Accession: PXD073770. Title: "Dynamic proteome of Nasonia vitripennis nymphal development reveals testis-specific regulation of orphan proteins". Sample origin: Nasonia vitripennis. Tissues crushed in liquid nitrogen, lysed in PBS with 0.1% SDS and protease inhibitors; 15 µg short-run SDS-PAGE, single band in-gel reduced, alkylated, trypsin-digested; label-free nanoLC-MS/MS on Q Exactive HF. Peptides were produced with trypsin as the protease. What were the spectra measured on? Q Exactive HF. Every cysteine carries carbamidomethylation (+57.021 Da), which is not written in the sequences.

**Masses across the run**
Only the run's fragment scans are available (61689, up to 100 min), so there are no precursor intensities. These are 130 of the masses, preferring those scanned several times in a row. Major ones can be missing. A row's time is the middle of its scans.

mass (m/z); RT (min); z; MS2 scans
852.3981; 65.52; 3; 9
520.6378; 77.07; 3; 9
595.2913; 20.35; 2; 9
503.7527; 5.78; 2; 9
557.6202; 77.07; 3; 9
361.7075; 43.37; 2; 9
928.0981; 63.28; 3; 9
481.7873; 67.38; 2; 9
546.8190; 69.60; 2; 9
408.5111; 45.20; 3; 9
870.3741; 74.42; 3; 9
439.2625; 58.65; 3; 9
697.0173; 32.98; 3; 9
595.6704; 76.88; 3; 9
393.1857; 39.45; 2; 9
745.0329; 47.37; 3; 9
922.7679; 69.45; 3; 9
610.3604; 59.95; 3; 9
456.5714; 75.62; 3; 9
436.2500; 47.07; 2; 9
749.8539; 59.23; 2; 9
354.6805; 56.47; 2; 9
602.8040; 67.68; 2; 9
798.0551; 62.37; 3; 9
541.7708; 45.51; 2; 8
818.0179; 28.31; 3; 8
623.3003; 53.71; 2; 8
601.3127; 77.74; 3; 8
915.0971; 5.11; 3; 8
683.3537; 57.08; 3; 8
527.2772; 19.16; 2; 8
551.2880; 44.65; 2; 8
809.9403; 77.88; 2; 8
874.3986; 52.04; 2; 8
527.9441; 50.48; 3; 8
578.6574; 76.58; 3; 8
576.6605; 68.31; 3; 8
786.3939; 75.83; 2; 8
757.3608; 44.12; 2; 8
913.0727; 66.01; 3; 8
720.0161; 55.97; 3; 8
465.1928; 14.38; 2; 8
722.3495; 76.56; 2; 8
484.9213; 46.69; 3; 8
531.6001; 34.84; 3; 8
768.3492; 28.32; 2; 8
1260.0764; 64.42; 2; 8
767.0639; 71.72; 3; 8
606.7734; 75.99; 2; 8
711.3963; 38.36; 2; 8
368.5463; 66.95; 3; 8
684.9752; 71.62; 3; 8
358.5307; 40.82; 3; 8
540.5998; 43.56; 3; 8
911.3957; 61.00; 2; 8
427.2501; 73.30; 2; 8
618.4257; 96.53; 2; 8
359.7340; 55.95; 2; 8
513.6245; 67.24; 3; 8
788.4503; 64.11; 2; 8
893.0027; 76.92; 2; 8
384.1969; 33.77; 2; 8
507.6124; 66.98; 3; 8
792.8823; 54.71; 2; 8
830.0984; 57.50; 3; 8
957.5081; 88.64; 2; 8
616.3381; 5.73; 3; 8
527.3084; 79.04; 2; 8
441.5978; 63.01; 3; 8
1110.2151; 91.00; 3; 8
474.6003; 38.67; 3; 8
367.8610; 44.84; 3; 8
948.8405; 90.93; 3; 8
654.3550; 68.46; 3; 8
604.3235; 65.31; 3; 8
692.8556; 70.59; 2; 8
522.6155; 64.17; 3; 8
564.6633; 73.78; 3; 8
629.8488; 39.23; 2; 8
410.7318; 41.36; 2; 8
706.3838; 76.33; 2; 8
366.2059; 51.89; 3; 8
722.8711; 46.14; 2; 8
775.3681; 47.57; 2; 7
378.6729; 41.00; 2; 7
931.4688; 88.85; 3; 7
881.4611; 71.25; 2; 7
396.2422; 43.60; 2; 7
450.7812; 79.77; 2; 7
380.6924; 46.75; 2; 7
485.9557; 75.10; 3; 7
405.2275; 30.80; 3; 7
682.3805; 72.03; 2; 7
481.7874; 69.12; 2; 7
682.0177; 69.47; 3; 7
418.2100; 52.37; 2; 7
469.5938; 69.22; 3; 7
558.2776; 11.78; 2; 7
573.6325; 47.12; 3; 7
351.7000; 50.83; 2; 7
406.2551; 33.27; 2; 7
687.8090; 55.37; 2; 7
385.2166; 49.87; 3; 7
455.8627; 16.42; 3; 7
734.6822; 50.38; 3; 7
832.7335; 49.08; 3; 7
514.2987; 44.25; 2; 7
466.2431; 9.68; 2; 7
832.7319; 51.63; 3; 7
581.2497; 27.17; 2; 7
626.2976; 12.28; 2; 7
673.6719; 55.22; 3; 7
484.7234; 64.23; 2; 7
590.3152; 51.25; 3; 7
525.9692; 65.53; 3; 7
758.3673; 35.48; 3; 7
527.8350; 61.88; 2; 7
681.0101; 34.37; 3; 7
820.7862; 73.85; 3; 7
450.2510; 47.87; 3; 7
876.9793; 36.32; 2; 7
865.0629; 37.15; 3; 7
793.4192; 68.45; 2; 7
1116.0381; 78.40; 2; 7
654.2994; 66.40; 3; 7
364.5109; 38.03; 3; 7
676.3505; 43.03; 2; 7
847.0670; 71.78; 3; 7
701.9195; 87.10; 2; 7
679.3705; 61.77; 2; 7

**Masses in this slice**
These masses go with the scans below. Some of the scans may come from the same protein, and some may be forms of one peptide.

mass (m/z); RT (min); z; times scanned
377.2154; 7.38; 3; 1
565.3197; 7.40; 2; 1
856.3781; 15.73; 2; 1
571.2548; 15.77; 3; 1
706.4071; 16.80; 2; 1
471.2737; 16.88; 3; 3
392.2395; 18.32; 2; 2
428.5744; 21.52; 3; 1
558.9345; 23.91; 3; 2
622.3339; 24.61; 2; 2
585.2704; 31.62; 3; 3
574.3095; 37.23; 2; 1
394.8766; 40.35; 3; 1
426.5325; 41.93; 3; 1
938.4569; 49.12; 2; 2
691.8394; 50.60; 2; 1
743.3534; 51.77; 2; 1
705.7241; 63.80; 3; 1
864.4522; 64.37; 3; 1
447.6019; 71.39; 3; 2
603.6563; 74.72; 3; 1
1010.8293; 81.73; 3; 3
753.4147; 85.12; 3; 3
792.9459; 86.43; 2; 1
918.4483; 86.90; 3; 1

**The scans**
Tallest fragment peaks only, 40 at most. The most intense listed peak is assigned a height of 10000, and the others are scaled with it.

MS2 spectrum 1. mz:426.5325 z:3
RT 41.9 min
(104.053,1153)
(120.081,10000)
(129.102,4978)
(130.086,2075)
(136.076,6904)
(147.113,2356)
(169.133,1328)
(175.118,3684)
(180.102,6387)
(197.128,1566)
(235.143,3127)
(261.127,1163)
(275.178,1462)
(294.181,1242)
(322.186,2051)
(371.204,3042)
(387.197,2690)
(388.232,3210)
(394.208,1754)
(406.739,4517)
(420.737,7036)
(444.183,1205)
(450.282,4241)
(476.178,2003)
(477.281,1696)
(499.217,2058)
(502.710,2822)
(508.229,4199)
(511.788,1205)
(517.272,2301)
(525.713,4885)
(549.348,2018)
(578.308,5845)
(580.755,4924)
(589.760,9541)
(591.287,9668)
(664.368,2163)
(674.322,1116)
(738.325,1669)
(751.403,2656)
Identified fragments: none
Candidates: not identified

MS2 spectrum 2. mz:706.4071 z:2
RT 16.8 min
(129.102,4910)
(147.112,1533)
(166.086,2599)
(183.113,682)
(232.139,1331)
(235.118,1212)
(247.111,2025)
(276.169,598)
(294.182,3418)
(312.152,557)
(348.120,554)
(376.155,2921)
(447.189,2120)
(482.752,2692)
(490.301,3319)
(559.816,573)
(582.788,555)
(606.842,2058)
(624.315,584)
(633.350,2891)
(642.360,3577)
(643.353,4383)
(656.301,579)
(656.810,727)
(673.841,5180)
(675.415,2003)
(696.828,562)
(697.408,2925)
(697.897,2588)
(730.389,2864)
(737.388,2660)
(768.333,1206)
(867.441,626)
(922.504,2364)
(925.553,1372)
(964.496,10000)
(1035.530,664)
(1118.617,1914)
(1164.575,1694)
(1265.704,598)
Identified fragments:
ion	m/z
y1 +K	147.112
y2 +F	294.182
y4 +PV	490.301
y6 +GK	675.415
y8 +HL	925.553
y11 2+ +GTE	606.842
y12 2+ +A	642.360
b6	624.315
b7 +L	737.388
b9 +GK	922.504
b11 +PV	1118.617
b11 2+	559.816
b12 +F	1265.704
b12 2+	633.350
y1-H2O	129.102
y2-H2O	276.169
b2-NH3	183.113
parent-H2O 2+	697.408
parent-NH3 2+	697.897
Candidates:
1. KAGTEHLGKPVFK, almost certain
Protein: Succinate--CoA ligase [ADP/GDP-forming] subunit alpha, mitochondrial (A0A7M7IVN7)
Further peaks fit a co-eluting peptide: VM[+15.9949]EAPHSPQSVGR, charge 2, m/z 705.84; its peaks: y2 232.139, b2 247.111, b3 376.155, b4 447.189, y6 643.353, b7 768.333, y8 867.441, y9 964.496, y10 1035.530, y11 1164.575

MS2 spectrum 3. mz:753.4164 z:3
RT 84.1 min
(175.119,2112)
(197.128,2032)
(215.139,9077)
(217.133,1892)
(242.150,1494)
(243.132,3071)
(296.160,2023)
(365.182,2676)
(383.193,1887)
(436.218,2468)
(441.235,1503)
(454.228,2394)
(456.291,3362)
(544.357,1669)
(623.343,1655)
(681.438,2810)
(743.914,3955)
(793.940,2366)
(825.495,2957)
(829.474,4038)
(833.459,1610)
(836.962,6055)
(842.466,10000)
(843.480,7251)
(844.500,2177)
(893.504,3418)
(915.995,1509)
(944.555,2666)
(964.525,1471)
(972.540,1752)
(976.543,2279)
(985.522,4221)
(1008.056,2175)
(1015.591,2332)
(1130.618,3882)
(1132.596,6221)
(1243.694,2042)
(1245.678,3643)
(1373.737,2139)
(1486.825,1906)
Identified fragments: none
Candidates: no peptide assigned
Some peaks fit a peptide that may have been co-isolated: VGDGPFPTELLDATGEILQKR, charge 3, m/z 752.74; its peaks: y1 175.119, y4 544.357, y8 944.555, y9 1015.591, y10 1130.618, y11 1243.694

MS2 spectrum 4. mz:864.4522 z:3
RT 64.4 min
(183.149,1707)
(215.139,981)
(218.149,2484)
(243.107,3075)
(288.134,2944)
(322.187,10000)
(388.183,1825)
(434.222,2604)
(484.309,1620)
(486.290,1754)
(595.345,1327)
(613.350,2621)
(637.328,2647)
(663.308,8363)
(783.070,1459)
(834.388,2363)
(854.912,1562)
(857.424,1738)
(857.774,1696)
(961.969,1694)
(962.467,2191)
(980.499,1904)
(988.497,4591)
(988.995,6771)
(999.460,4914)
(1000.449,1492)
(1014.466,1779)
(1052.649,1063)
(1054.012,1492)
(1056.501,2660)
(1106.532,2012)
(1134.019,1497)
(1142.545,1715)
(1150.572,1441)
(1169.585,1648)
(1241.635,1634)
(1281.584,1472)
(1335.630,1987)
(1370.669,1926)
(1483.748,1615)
Identified fragments:
ion	m/z
y2 +AK	218.149
y4 +SE	434.222
y10	1150.572
y19 2+	988.497
b4	484.309
b5 +E	613.350
b5-H2O	595.345
a2	215.139
parent-H2O 3+	857.424
parent-NH3 3+	857.774
y19 2+ iso1	988.995
Candidates:
1. EIKLEPISATNGGQGYHFVISEAK as its M+3 isotope, about even
2. EIKLEPISATN[+0.9840]GGQGYHFVISEAK as its M+2 isotope, less likely
Deamidation and a 13C precursor both add about 1 Da.
Protein: Phosphatidylinositol 3,4,5-trisphosphate 3-phosphatase and dual-specificity protein phosphatase PTEN (A0A7M7PX23), if the peptide is right

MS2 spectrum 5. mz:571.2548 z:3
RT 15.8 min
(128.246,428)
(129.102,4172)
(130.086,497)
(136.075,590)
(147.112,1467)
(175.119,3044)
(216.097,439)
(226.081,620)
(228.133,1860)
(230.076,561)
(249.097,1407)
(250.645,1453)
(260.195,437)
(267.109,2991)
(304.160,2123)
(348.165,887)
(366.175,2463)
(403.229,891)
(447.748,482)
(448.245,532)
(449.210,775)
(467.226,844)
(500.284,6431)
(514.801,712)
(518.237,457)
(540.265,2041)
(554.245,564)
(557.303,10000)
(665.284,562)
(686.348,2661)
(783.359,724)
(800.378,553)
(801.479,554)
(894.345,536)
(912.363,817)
Identified fragments:
ion	m/z
y1 +R	175.119
y2 +E	304.160
y3 +V	403.229
y4 +P	500.284
y4 2+	250.645
y5 +G	557.303
y6 +E	686.348
y7 +N	800.378
b2 +EH	267.109
b3 +V	366.175
b4 +T	467.226
b8	912.363
y7-NH3	783.359
b2-H2O	249.097
b3-H2O	348.165
b4-H2O	449.210
b6-H2O	665.284
b8-H2O	894.345
internal-ND	230.076
Candidates:
1. EHVTSENDNEGPVER, almost certain
Protein: Phosphatidylinositol 3,4,5-trisphosphate 3-phosphatase and dual-specificity protein phosphatase PTEN (A0A7M7PX23)

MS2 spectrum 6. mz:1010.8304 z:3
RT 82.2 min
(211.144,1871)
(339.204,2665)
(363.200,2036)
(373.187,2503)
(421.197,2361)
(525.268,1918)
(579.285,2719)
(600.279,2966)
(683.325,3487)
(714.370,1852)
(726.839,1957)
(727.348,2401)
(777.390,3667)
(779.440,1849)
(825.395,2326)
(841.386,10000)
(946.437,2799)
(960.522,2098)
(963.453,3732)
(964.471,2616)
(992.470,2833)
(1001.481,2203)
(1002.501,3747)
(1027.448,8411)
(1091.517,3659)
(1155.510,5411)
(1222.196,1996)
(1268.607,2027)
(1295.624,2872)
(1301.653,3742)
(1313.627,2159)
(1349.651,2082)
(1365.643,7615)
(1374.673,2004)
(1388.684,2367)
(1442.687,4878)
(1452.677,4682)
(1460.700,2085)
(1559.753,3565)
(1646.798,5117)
Identified fragments:
ion	m/z
y3 +TSR	363.200
y7	841.386
y7 2+	421.197
y9 +GE	1027.448
y10 +Q	1155.510
y12 +PI	1365.643
y12 2+	683.325
y13 +S	1452.677
y13 2+	726.839
b6	600.279
b18 2+	1002.501
y5-H2O	579.285
y7-CH4SO	777.390
y9-CH4SO	963.453
y10-CH4SO	1091.517
y12-CH4SO	1301.653
y13-CH4SO	1388.684
internal-PI	211.144
internal-PIQ	339.204
internal-PIQGE	525.268
y13 2+ iso1	727.348
Candidates:
1. GKPEGMPFPMFIFVSPIQGEPM[+15.9949]AYTSR, about even

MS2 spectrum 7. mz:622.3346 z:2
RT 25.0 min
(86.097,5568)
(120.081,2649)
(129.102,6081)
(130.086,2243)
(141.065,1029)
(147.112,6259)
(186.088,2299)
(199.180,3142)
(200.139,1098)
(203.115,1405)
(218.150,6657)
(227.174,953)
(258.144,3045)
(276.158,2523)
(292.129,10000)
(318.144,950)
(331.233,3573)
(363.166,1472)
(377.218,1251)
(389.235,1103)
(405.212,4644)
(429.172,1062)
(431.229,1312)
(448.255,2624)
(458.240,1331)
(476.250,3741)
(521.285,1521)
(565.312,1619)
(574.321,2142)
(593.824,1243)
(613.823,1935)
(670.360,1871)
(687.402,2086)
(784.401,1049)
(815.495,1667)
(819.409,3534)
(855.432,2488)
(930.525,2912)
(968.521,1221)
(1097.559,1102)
Identified fragments:
ion	m/z
y1 +K	147.112
y2 +E	276.158
y3 +L	389.235
y5 +NA	574.321
y6 +I	687.402
y7 +K	815.495
y8 +D	930.525
y10 2+ +AQ	565.312
y11 2+ +G	593.824
b3 +GGA	186.088
b5 +QD	429.172
b7 +KI	670.360
b8 +N	784.401
b9 +A	855.432
b10 +L	968.521
b11 +E	1097.559
y1-H2O	129.102
y1-NH3	130.086
y2-H2O	258.144
y9-NH3 2+	521.285
b10-NH3 2+	476.250
parent-NH3 2+	613.823
L/I immonium	86.097
Candidates:
1. GGAQDKINALEK, almost certain
Protein: Succinate--CoA ligase [ADP/GDP-forming] subunit alpha, mitochondrial (A0A7M7IVN7)

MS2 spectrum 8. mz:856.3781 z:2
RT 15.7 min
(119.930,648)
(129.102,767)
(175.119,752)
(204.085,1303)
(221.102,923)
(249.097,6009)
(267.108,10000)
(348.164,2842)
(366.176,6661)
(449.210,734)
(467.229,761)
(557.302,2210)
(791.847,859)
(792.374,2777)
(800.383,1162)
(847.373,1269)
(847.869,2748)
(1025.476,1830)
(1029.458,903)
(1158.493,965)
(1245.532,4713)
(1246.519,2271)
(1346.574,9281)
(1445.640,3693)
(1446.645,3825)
Same neutral mass as scan 5, in a different charge state and at about the same time. The peaks in common include that scan's b2, b3, b4, y1, y5 and y7.
Identified fragments:
ion	m/z
y1 +R	175.119
y5	557.302
y7 +NE	800.383
y9 +ND	1029.458
y10 +E	1158.493
y11 +S	1245.532
y12 +T	1346.574
y13 +V	1445.640
y14 2+ +H	791.847
b2 +EH	267.108
b3 +V	366.176
b4 +T	467.229
b2-H2O	249.097
b3-H2O	348.164
b4-H2O	449.210
parent-H2O 2+	847.373
parent-NH3 2+	847.869
y13 iso1	1446.645
Candidates:
1. EHVTSENDNEGPVER, almost certain
Protein: Phosphatidylinositol 3,4,5-trisphosphate 3-phosphatase and dual-specificity protein phosphatase PTEN (A0A7M7PX23)

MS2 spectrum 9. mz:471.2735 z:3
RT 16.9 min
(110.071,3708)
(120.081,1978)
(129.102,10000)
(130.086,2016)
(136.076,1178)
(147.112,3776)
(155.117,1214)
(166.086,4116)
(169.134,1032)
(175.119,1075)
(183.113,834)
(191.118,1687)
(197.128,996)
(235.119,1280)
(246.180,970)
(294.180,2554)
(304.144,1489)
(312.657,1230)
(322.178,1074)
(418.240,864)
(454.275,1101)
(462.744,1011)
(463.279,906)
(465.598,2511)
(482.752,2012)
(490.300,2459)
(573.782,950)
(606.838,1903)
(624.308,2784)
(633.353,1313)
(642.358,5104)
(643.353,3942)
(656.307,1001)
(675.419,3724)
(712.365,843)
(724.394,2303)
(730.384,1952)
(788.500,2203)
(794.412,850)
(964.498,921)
The same neutral mass as scan 2, at another charge and at about the same time. Recurring here: that scan's b6, b12 2+, y1, y2, y4, y6, y11 2+ and y12 2+.
Identified fragments:
ion	m/z
y1 +K	147.112
y2 +F	294.180
y3 2+ +V	197.128
y4 +P	490.300
y6 +GK	675.419
y7 +L	788.500
y8 2+ +H	463.279
y11 2+ +GTE	606.838
y12 2+ +A	642.358
b6	624.308
b6 2+	312.657
b8 +LG	794.412
b12 2+	633.353
y1-H2O	129.102
y1-NH3	130.086
b2-NH3	183.113
b6-NH3 2+	304.144
parent-NH3 3+	465.598
H immonium	110.071
Candidates:
1. KAGTEHLGKPVFK, almost certain
Protein: Succinate--CoA ligase [ADP/GDP-forming] subunit alpha, mitochondrial (A0A7M7IVN7)

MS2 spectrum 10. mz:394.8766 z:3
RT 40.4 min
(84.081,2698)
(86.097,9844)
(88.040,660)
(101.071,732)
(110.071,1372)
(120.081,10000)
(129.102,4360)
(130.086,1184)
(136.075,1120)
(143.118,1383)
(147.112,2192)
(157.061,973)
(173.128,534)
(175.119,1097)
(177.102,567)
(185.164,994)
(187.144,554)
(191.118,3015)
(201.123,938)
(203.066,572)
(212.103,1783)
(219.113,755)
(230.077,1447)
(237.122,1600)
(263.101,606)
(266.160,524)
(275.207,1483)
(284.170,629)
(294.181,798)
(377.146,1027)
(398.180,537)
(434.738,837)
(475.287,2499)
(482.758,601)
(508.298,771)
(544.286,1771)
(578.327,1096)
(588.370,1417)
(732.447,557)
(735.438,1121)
Identified fragments:
ion	m/z
y1 +K	147.112
y2 +K	275.207
y4 +AE	475.287
y5 +I	588.370
y6 +F	735.438
y8 2+ +DN	482.758
b2 +AF	219.113
y1-H2O	129.102
y1-NH3	130.086
a2	191.118
internal-DN	230.077
internal-FD	263.101
internal-FDN	377.146
K-NH3 immonium	84.081
L/I immonium	86.097
D immonium	88.040
F immonium	120.081
Candidates:
1. AFDNFIAEKK, almost certain
Protein: DnaJ homolog subfamily C member 2 (A0A7M7LLS8)

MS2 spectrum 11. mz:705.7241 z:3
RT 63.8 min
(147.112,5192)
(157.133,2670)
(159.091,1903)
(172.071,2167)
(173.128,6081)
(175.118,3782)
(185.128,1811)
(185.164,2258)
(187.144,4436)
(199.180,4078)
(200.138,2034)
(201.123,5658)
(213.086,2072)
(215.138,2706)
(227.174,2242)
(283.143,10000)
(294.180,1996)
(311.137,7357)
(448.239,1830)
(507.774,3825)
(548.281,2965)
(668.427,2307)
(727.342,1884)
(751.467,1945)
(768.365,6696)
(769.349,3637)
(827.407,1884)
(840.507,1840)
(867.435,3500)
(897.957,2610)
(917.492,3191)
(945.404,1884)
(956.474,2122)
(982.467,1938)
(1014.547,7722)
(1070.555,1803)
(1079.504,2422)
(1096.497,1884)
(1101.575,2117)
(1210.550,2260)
Identified fragments:
ion	m/z
y1 +K	147.112
y4 +TEA	448.239
y8	917.492
y9 +P	1014.547
y9 2+	507.774
y10 +S	1101.575
b6	668.427
b8 +TA	840.507
y2-H2O	200.138
y2-NH3	201.123
b7-H2O	751.467
Candidates:
1. KLIEALTASSSPDLQLTEAK, highly likely
Protein: DHHA2 domain-containing protein (A0A7M7Q632)

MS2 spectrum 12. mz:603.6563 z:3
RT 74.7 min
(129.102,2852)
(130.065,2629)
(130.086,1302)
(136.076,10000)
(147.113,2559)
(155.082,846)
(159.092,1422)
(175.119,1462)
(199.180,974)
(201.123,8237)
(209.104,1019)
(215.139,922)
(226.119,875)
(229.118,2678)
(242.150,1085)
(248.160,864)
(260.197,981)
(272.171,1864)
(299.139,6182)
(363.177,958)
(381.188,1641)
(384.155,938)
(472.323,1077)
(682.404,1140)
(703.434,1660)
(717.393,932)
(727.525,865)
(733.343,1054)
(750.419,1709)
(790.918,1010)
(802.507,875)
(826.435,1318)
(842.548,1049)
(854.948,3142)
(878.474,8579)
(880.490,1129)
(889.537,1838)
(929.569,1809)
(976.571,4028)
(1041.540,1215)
Identified fragments:
ion	m/z
y1 +K	147.113
y2 +I	260.197
y8	929.569
b2 +AH	209.104
b4 +TA	381.188
y1-H2O	129.102
y1-NH3	130.086
b4-H2O	363.177
b7-H2O	733.343
W immonium	159.092
Candidates:
1. AHTAPWSESDLQLLIK, highly likely
Protein: DnaJ homolog subfamily C member 2 (A0A7M7LLS8)

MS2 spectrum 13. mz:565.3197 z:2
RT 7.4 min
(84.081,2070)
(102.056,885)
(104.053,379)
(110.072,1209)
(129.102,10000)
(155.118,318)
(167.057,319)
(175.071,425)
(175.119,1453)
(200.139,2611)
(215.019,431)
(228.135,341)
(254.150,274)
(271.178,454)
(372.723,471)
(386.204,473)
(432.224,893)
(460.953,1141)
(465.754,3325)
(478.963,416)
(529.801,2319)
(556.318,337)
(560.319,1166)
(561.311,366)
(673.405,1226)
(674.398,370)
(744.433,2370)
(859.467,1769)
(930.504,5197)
Identified fragments:
ion	m/z
y1 +R	175.119
y3 +QE	432.224
y4 +K	560.319
y5 +L	673.405
y6 +A	744.433
y6 2+	372.723
y7 +D	859.467
y8 +A	930.504
y8 2+	465.754
y9 2+ +K	529.801
b2 +AK	200.139
b3 +A	271.178
b4 +D	386.204
b3-NH3	254.150
parent-H2O 2+	556.318
K-NH3 immonium	84.081
E immonium	102.056
Candidates:
1. AKADALKQER, almost certain
Protein: DnaJ homolog subfamily C member 2 (A0A7M7LLS8)

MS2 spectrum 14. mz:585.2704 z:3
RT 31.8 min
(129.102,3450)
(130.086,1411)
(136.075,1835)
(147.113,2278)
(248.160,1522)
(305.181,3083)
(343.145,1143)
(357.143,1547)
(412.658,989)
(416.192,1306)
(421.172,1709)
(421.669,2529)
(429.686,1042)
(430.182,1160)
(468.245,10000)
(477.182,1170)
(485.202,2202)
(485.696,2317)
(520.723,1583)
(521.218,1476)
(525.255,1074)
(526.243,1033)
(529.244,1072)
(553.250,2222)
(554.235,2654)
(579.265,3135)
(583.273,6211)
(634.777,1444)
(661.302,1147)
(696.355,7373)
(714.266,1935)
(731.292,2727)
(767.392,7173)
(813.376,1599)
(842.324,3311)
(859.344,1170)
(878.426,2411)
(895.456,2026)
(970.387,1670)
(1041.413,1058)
Identified fragments:
ion	m/z
y1 +K	147.113
y2 +T	248.160
y3 +G	305.181
y4 +Y	468.245
y5 +D	583.273
y6 +L	696.355
y7 +A	767.392
y8 +Q	895.456
y14 2+	813.376
b6	731.292
b7 +Q	859.344
b7 2+	430.182
y1-H2O	129.102
y1-NH3	130.086
y8-NH3	878.426
b4-H2O	416.192
b5-H2O	553.250
b5-NH3	554.235
b6-NH3	714.266
b6-H2O 2+	357.143
b7-NH3	842.324
b7-H2O 2+	421.172
b7-NH3 2+	421.669
b8-NH3	970.387
b8-H2O 2+	485.202
b8-NH3 2+	485.696
b9-NH3	1041.413
b9-H2O 2+	520.723
b9-NH3 2+	521.218
b11-H2O 2+	634.777
parent-H2O 3+	579.265
Y immonium	136.075
Candidates:
1. QGTFHCQQALDYGTK, almost certain
Protein: Succinate--CoA ligase [ADP/GDP-forming] subunit alpha, mitochondrial (A0A7M7IVN7)

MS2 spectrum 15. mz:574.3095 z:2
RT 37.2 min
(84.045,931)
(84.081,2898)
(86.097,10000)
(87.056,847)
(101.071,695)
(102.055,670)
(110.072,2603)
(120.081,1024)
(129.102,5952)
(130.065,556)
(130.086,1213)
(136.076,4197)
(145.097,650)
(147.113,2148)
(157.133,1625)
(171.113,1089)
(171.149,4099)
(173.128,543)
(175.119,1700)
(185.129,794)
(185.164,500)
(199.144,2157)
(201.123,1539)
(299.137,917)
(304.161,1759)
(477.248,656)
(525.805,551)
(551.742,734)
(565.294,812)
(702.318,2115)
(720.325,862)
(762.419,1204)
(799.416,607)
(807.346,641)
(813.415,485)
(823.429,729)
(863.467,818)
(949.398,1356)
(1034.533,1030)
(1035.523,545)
Identified fragments:
ion	m/z
y1 +K	147.113
y4 +CGI	477.248
y7 +SVV	762.419
y8 +T	863.467
y10 +GN	1034.533
b2 +IG	171.113
y1-H2O	129.102
y1-NH3	130.086
K-NH3 immonium	84.081
L/I immonium	86.097
N immonium	87.056
Candidates:
1. IGNTSVVCGIK, almost certain
Protein: Ribosomal RNA-processing protein 43 (100115773, A0A7M7G1S4)

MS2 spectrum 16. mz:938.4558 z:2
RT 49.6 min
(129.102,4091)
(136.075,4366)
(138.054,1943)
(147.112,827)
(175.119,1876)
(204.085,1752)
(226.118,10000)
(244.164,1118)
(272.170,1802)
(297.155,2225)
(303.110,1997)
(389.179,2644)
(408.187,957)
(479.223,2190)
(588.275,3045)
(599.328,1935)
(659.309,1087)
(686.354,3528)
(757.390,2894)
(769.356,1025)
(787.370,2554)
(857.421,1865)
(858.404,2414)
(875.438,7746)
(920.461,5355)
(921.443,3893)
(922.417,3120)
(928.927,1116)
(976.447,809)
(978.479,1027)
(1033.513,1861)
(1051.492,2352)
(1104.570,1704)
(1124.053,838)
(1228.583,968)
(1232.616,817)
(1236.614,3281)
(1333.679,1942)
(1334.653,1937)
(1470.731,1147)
Identified fragments: none
Candidates: unassigned

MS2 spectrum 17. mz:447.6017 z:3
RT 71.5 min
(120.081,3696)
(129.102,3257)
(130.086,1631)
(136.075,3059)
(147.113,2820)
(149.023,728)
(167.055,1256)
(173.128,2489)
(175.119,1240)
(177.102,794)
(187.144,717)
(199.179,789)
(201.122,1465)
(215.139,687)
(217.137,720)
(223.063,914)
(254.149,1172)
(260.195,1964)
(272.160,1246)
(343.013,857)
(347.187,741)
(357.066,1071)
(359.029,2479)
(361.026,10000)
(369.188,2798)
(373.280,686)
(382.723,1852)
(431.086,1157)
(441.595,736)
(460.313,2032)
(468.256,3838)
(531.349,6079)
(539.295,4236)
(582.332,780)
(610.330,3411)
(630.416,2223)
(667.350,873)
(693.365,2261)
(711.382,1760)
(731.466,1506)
Identified fragments:
ion	m/z
y1 +K	147.113
y2 +L	260.195
y3 +L	373.280
y3 2+	187.144
y4 +S	460.313
y5 +A	531.349
y6 +V	630.416
y7 +T	731.466
b3 +RPD	369.188
b4 +V	468.256
b5 +A	539.295
b6 +A	610.330
b7 +T	711.382
y1-H2O	129.102
y1-NH3	130.086
b7-H2O	693.365
b7-H2O 2+	347.187
a6	582.332
parent-H2O 3+	441.595
internal-TV-CO	173.128
internal-TV	201.122
internal-ATV-H2O	254.149
internal-ATV	272.160
Candidates:
1. RPDVAATVASLLK, almost certain
Protein: DHHA2 domain-containing protein (A0A7M7Q632)

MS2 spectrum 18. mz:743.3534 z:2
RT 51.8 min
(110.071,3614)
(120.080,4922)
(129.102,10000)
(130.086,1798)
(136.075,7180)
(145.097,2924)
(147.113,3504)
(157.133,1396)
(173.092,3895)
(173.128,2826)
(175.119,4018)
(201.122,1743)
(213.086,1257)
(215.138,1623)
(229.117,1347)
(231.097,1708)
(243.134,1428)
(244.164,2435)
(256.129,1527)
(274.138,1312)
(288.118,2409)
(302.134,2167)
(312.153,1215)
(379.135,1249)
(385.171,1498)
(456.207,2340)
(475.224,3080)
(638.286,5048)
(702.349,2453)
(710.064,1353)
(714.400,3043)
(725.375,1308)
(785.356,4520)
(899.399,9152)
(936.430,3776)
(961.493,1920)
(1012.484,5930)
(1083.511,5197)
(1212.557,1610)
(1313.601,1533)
Identified fragments:
ion	m/z
y1 +R	175.119
y4 +GNE	475.224
y5 +Y	638.286
y6 +F	785.356
y7 +N	899.399
y8 +L	1012.484
y9 +A	1083.511
y10 +E	1212.557
y11 +T	1313.601
b2 +TA	173.092
b3 +T	274.138
b3-H2O	256.129
b4-H2O	385.171
b5-H2O	456.207
a2	145.097
internal-TE-H2O	213.086
internal-TE	231.097
internal-ATE	302.134
F immonium	120.080
Y immonium	136.075
Candidates:
1. TATEALNFYGNER, almost certain
Protein: Phosphatidylinositol 3,4,5-trisphosphate 3-phosphatase and dual-specificity protein phosphatase PTEN (A0A7M7PX23)

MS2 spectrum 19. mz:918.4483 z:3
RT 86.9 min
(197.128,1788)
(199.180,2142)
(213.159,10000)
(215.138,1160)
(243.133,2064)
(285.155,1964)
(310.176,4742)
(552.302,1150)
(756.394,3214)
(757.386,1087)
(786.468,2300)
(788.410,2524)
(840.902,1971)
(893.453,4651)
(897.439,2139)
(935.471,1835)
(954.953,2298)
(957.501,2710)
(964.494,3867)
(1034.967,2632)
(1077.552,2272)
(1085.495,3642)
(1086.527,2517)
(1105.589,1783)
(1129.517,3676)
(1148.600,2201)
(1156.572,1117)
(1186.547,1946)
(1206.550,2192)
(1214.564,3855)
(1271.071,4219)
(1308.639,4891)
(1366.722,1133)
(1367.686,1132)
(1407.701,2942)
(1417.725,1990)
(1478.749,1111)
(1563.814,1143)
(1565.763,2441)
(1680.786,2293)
Identified fragments:
ion	m/z
y2 +YK	310.176
y4 +LE	552.302
y6 +GF	756.394
y7 +H	893.453
y8 +A	964.494
y9 +L	1077.552
y10 +A	1148.600
y11 +C	1308.639
y12 +V	1407.701
y13 +A	1478.749
y14 +S	1565.763
y15 +D	1680.786
y15 2+	840.902
y16 2+ +L	897.439
y17 2+ +D	954.953
y18 2+ +C	1034.967
y19 2+ +T	1085.495
y22 2+ +GNS	1214.564
y23 2+ +L	1271.071
b2 +VI	213.159
internal-LE-CO	215.138
internal-LE	243.133
internal-LGN	285.155
Candidates:
1. VILGNSTCDLDSAVCALAHGFLEYK, almost certain
Protein: DHHA2 domain-containing protein (A0A7M7Q632)

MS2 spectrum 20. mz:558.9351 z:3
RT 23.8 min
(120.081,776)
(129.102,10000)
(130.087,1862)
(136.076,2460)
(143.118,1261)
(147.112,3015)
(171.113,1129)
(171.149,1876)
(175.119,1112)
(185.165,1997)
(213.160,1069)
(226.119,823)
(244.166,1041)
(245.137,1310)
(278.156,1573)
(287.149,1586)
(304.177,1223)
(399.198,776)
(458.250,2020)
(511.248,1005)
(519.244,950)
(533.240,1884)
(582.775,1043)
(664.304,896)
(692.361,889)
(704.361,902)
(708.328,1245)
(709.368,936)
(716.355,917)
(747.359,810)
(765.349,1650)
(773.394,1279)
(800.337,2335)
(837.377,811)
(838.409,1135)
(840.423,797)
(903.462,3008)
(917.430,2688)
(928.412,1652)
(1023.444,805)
Identified fragments:
ion	m/z
y1 +K	147.112
y6	708.328
y7 +E	837.377
y9 +GE	1023.444
b2 +FR	304.177
b4 +PG	458.250
b5 2+ +P	278.156
b7 +PG	709.368
b8 +E	838.409
y1-H2O	129.102
y1-NH3	130.087
b2-NH3	287.149
b7-NH3	692.361
F immonium	120.081
Candidates:
1. FRPGPPGEETQCATK, almost certain
Protein: Ribosomal RNA-processing protein 43 (100115773, A0A7M7G1S4)

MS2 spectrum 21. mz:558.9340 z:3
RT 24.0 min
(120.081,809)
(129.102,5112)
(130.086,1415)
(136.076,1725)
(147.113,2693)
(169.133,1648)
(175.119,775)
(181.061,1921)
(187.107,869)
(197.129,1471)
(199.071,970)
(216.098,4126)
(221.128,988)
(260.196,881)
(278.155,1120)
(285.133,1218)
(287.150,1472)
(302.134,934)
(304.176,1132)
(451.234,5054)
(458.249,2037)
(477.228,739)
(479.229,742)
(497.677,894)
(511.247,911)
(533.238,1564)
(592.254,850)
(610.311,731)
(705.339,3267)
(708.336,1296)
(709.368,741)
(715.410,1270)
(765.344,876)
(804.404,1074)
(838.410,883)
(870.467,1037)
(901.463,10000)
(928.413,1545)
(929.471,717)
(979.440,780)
Same precursor as scan 20 and at about the same time. Shared peaks include that scan's b2, b4, b5 2+, b7, b8, y1 and y6.
Identified fragments:
ion	m/z
y1 +K	147.113
y4 +CAT	479.229
y6 +TQ	708.336
b2 +FR	304.176
b4 +PG	458.249
b5 2+ +P	278.155
b7 +PG	709.368
b8 +E	838.410
y1-H2O	129.102
y1-NH3	130.086
b2-NH3	287.150
F immonium	120.081
Candidates:
1. FRPGPPGEETQCATK, almost certain
Protein: Ribosomal RNA-processing protein 43 (100115773, A0A7M7G1S4)
Further peaks fit a co-eluting peptide: SQPVLDDASGK, charge 2, m/z 558.78; its peaks: b2 216.098, y5 477.228, y6 592.254, y7 705.339, y8 804.404, y9 901.463

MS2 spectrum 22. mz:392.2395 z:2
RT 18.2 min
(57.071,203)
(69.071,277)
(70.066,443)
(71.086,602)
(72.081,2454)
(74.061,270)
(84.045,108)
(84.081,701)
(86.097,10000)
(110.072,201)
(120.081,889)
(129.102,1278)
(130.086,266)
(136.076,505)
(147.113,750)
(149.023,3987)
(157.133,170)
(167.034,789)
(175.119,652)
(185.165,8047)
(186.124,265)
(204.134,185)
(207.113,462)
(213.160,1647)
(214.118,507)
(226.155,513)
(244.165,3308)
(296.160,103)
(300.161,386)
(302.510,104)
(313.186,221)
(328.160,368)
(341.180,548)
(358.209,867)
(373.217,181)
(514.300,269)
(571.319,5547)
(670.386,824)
Identified fragments:
ion	m/z
y1 +K	147.113
y2 +P	244.165
y3 +N	358.209
y5 +GV	514.300
y6 +G	571.319
y7 +V	670.386
b2 +IV	213.160
y1-H2O	129.102
y1-NH3	130.086
y2-H2O	226.155
y3-NH3	341.180
a2	185.165
internal-VN-CO	186.124
internal-VN	214.118
internal-VGGV	313.186
internal-GGVN	328.160
P immonium	70.066
V immonium	72.081
K-NH3 immonium	84.081
L/I immonium	86.097
Candidates:
1. IVGGVNPK, almost certain
Protein: Succinate--CoA ligase [ADP/GDP-forming] subunit alpha, mitochondrial (A0A7M7IVN7)

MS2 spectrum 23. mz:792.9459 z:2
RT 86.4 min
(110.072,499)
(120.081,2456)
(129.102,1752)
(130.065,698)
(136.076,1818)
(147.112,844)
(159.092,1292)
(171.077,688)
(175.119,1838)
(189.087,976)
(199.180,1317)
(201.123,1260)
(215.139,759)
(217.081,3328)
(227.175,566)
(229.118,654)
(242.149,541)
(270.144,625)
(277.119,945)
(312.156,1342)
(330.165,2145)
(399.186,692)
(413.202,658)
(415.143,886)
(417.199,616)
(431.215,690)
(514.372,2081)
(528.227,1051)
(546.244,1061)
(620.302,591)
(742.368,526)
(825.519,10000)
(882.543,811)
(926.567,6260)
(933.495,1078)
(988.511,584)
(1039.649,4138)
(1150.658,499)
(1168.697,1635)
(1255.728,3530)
Identified fragments:
ion	m/z
y1 +R	175.119
y4 +LLI	514.372
y7 +PVD	825.519
y8 +T	926.567
y9 +L	1039.649
y10 +E	1168.697
y11 +S	1255.728
b2 +TD	217.081
b3 +I	330.165
b4 +S	417.199
b5 +E	546.244
b3-H2O	312.156
b4-H2O	399.186
b5-H2O	528.227
b7-H2O	742.368
a2	189.087
internal-LL-CO	199.180
internal-IS	201.123
internal-LT	215.139
internal-LL	227.175
internal-DI	229.118
internal-TPVD	413.202
internal-SELT	431.215
Candidates:
1. TDISELTPVDLLIR, almost certain
Protein: DHHA2 domain-containing protein (A0A7M7Q632)

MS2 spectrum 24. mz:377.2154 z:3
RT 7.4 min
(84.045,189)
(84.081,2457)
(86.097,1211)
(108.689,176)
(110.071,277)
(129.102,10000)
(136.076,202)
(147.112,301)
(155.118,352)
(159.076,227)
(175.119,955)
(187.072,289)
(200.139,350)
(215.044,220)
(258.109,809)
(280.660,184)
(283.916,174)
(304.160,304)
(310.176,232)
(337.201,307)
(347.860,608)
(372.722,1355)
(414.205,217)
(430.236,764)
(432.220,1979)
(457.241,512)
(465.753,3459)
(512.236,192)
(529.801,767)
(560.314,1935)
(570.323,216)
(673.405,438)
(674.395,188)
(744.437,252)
The same neutral mass as scan 13, at another charge and at about the same time. The peaks in common include scan 13's y1, y3, y4, y5, y6, y6 2+, y8 2+ and y9 2+.
Identified fragments:
ion	m/z
y1 +R	175.119
y2 +E	304.160
y3 +Q	432.220
y4 +K	560.314
y4 2+	280.660
y5 +L	673.405
y5 2+	337.201
y6 +A	744.437
y6 2+	372.722
y7 2+ +D	430.236
y8 2+ +A	465.753
y9 2+ +K	529.801
b2 +AK	200.139
b5 +ADA	457.241
b6 +L	570.323
y3-H2O	414.205
internal-AD-CO	159.076
internal-AD	187.072
internal-QE	258.109
E-H2O immonium	84.045
K-NH3 immonium	84.081
L/I immonium	86.097
Candidates:
1. AKADALKQER, almost certain
Protein: DnaJ homolog subfamily C member 2 (A0A7M7LLS8)

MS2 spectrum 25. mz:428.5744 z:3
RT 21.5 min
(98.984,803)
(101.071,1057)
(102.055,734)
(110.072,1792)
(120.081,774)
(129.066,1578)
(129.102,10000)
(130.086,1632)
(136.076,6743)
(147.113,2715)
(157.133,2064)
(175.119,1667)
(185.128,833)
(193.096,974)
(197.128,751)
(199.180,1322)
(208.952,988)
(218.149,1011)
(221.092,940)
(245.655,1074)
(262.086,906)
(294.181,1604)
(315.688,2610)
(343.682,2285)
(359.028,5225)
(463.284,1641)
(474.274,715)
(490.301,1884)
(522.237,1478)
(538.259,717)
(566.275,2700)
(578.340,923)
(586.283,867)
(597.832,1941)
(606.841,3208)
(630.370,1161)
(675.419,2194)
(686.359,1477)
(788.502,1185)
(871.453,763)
Relative to scan 9, the neutral mass is about 128.10 Da lighter. Shared peaks include that scan's y1, y2, y3 2+, y4, y6, y7, y8 2+ and y11 2+.
Identified fragments:
ion	m/z
y1 +K	147.113
y2 +F	294.181
y3 2+ +V	197.128
y4 +P	490.301
y4 2+	245.655
y6 +GK	675.419
y7 +L	788.502
y8 2+ +H	463.284
y11 2+ +GTE	606.841
b2 +AG	129.066
y1-H2O	129.102
y1-NH3	130.086
y11-H2O 2+	597.832
a2	101.071
E immonium	102.055
H immonium	110.072
F immonium	120.081
Candidates:
1. AGTEHLGKPVFK, almost certain
Protein: Succinate--CoA ligase [ADP/GDP-forming] subunit alpha, mitochondrial (A0A7M7IVN7)

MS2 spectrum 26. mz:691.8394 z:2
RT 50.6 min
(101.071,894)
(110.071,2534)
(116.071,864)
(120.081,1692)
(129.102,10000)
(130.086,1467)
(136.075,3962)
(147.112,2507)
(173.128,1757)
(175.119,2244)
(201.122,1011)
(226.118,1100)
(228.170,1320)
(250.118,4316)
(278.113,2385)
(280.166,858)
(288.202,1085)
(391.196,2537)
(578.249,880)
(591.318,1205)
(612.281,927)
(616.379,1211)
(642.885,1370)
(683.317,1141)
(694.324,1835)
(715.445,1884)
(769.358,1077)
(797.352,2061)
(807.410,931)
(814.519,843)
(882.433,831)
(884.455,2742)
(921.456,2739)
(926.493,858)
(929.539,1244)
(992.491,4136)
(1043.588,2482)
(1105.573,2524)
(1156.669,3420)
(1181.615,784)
Identified fragments:
ion	m/z
y1 +R	175.119
y5	694.324
y6 +L	807.410
y7 +N	921.456
y8 +A	992.491
y9 +L	1105.573
b2 +NY	278.113
b3 +L	391.196
a2	250.118
Q immonium	101.071
Y immonium	136.075
Candidates:
1. NYLANLNNYQR, highly likely
Protein: DHHA2 domain-containing protein (A0A7M7Q632)

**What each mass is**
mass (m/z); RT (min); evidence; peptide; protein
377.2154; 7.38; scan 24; AKADALKQER; DnaJ homolog subfamily C member 2 (A0A7M7LLS8)
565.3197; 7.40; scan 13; AKADALKQER; DnaJ homolog subfamily C member 2 (A0A7M7LLS8)
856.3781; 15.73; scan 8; EHVTSENDNEGPVER; Phosphatidylinositol 3,4,5-trisphosphate 3-phosphatase and dual-specificity protein phosphatase PTEN (A0A7M7PX23)
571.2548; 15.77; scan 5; EHVTSENDNEGPVER; Phosphatidylinositol 3,4,5-trisphosphate 3-phosphatase and dual-specificity protein phosphatase PTEN (A0A7M7PX23)
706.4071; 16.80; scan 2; KAGTEHLGKPVFK; Succinate--CoA ligase [ADP/GDP-forming] subunit alpha, mitochondrial (A0A7M7IVN7)
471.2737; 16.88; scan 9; KAGTEHLGKPVFK; Succinate--CoA ligase [ADP/GDP-forming] subunit alpha, mitochondrial (A0A7M7IVN7)
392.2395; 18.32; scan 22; IVGGVNPK; Succinate--CoA ligase [ADP/GDP-forming] subunit alpha, mitochondrial (A0A7M7IVN7)
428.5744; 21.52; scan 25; AGTEHLGKPVFK; Succinate--CoA ligase [ADP/GDP-forming] subunit alpha, mitochondrial (A0A7M7IVN7)
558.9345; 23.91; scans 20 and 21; FRPGPPGEETQCATK; Ribosomal RNA-processing protein 43 (A0A7M7G1S4)
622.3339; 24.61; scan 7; GGAQDKINALEK; Succinate--CoA ligase [ADP/GDP-forming] subunit alpha, mitochondrial (A0A7M7IVN7)
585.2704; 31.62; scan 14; QGTFHCQQALDYGTK; Succinate--CoA ligase [ADP/GDP-forming] subunit alpha, mitochondrial (A0A7M7IVN7)
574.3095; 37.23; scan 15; IGNTSVVCGIK; Ribosomal RNA-processing protein 43 (A0A7M7G1S4)
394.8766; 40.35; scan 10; AFDNFIAEKK; DnaJ homolog subfamily C member 2 (A0A7M7LLS8)
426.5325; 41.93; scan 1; unknown; -
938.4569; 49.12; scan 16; unknown; -
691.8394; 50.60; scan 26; NYLANLNNYQR; DHHA2 domain-containing protein (A0A7M7Q632)
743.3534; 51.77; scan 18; TATEALNFYGNER; Phosphatidylinositol 3,4,5-trisphosphate 3-phosphatase and dual-specificity protein phosphatase PTEN (A0A7M7PX23)
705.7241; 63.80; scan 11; KLIEALTASSSPDLQLTEAK; DHHA2 domain-containing protein (A0A7M7Q632)
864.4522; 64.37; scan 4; EIKLEPISATNGGQGYHFVISEAK as its M+3 isotope (only a guess); Phosphatidylinositol 3,4,5-trisphosphate 3-phosphatase and dual-specificity protein phosphatase PTEN (A0A7M7PX23), if the peptide is right
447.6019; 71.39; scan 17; RPDVAATVASLLK; DHHA2 domain-containing protein (A0A7M7Q632)
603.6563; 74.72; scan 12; AHTAPWSESDLQLLIK; DnaJ homolog subfamily C member 2 (A0A7M7LLS8)
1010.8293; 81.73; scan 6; GKPEGMPFPMFIFVSPIQGEPM[+15.9949]AYTSR (only a guess); -
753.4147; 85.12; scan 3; unknown; -
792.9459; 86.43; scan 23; TDISELTPVDLLIR; DHHA2 domain-containing protein (A0A7M7Q632)
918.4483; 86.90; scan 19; VILGNSTCDLDSAVCALAHGFLEYK; DHHA2 domain-containing protein (A0A7M7Q632)

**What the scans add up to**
- Scans 2, 7, 9, 14, 22 and 25: 5 peptides of Succinate--CoA ligase [ADP/GDP-forming] subunit alpha, mitochondrial (A0A7M7IVN7). These scans cover residues 52-87 and 294-305 of its 331 residues.
- Scans 5, 8 and 18: 2 peptides of Phosphatidylinositol 3,4,5-trisphosphate 3-phosphatase and dual-specificity protein phosphatase PTEN (A0A7M7PX23). These scans cover residues 252-264 and 385-399 of its 678 residues. Scan 4 may belong here too.
- Scans 10, 12, 13 and 24: 3 peptides of DnaJ homolog subfamily C member 2 (A0A7M7LLS8). These scans cover residues 332-341, 440-455 and 517-526 of its 629 residues.
- Scans 11, 17, 19, 23 and 26: 5 peptides of DHHA2 domain-containing protein (A0A7M7Q632). These scans cover residues 10-20, 23-47, 168-180, 231-244 and 315-334 of its 369 residues.
- Scans 15, 20 and 21: 2 peptides of Ribosomal RNA-processing protein 43 (100115773, A0A7M7G1S4). These scans cover residues 53-63 and 93-107 of its 277 residues.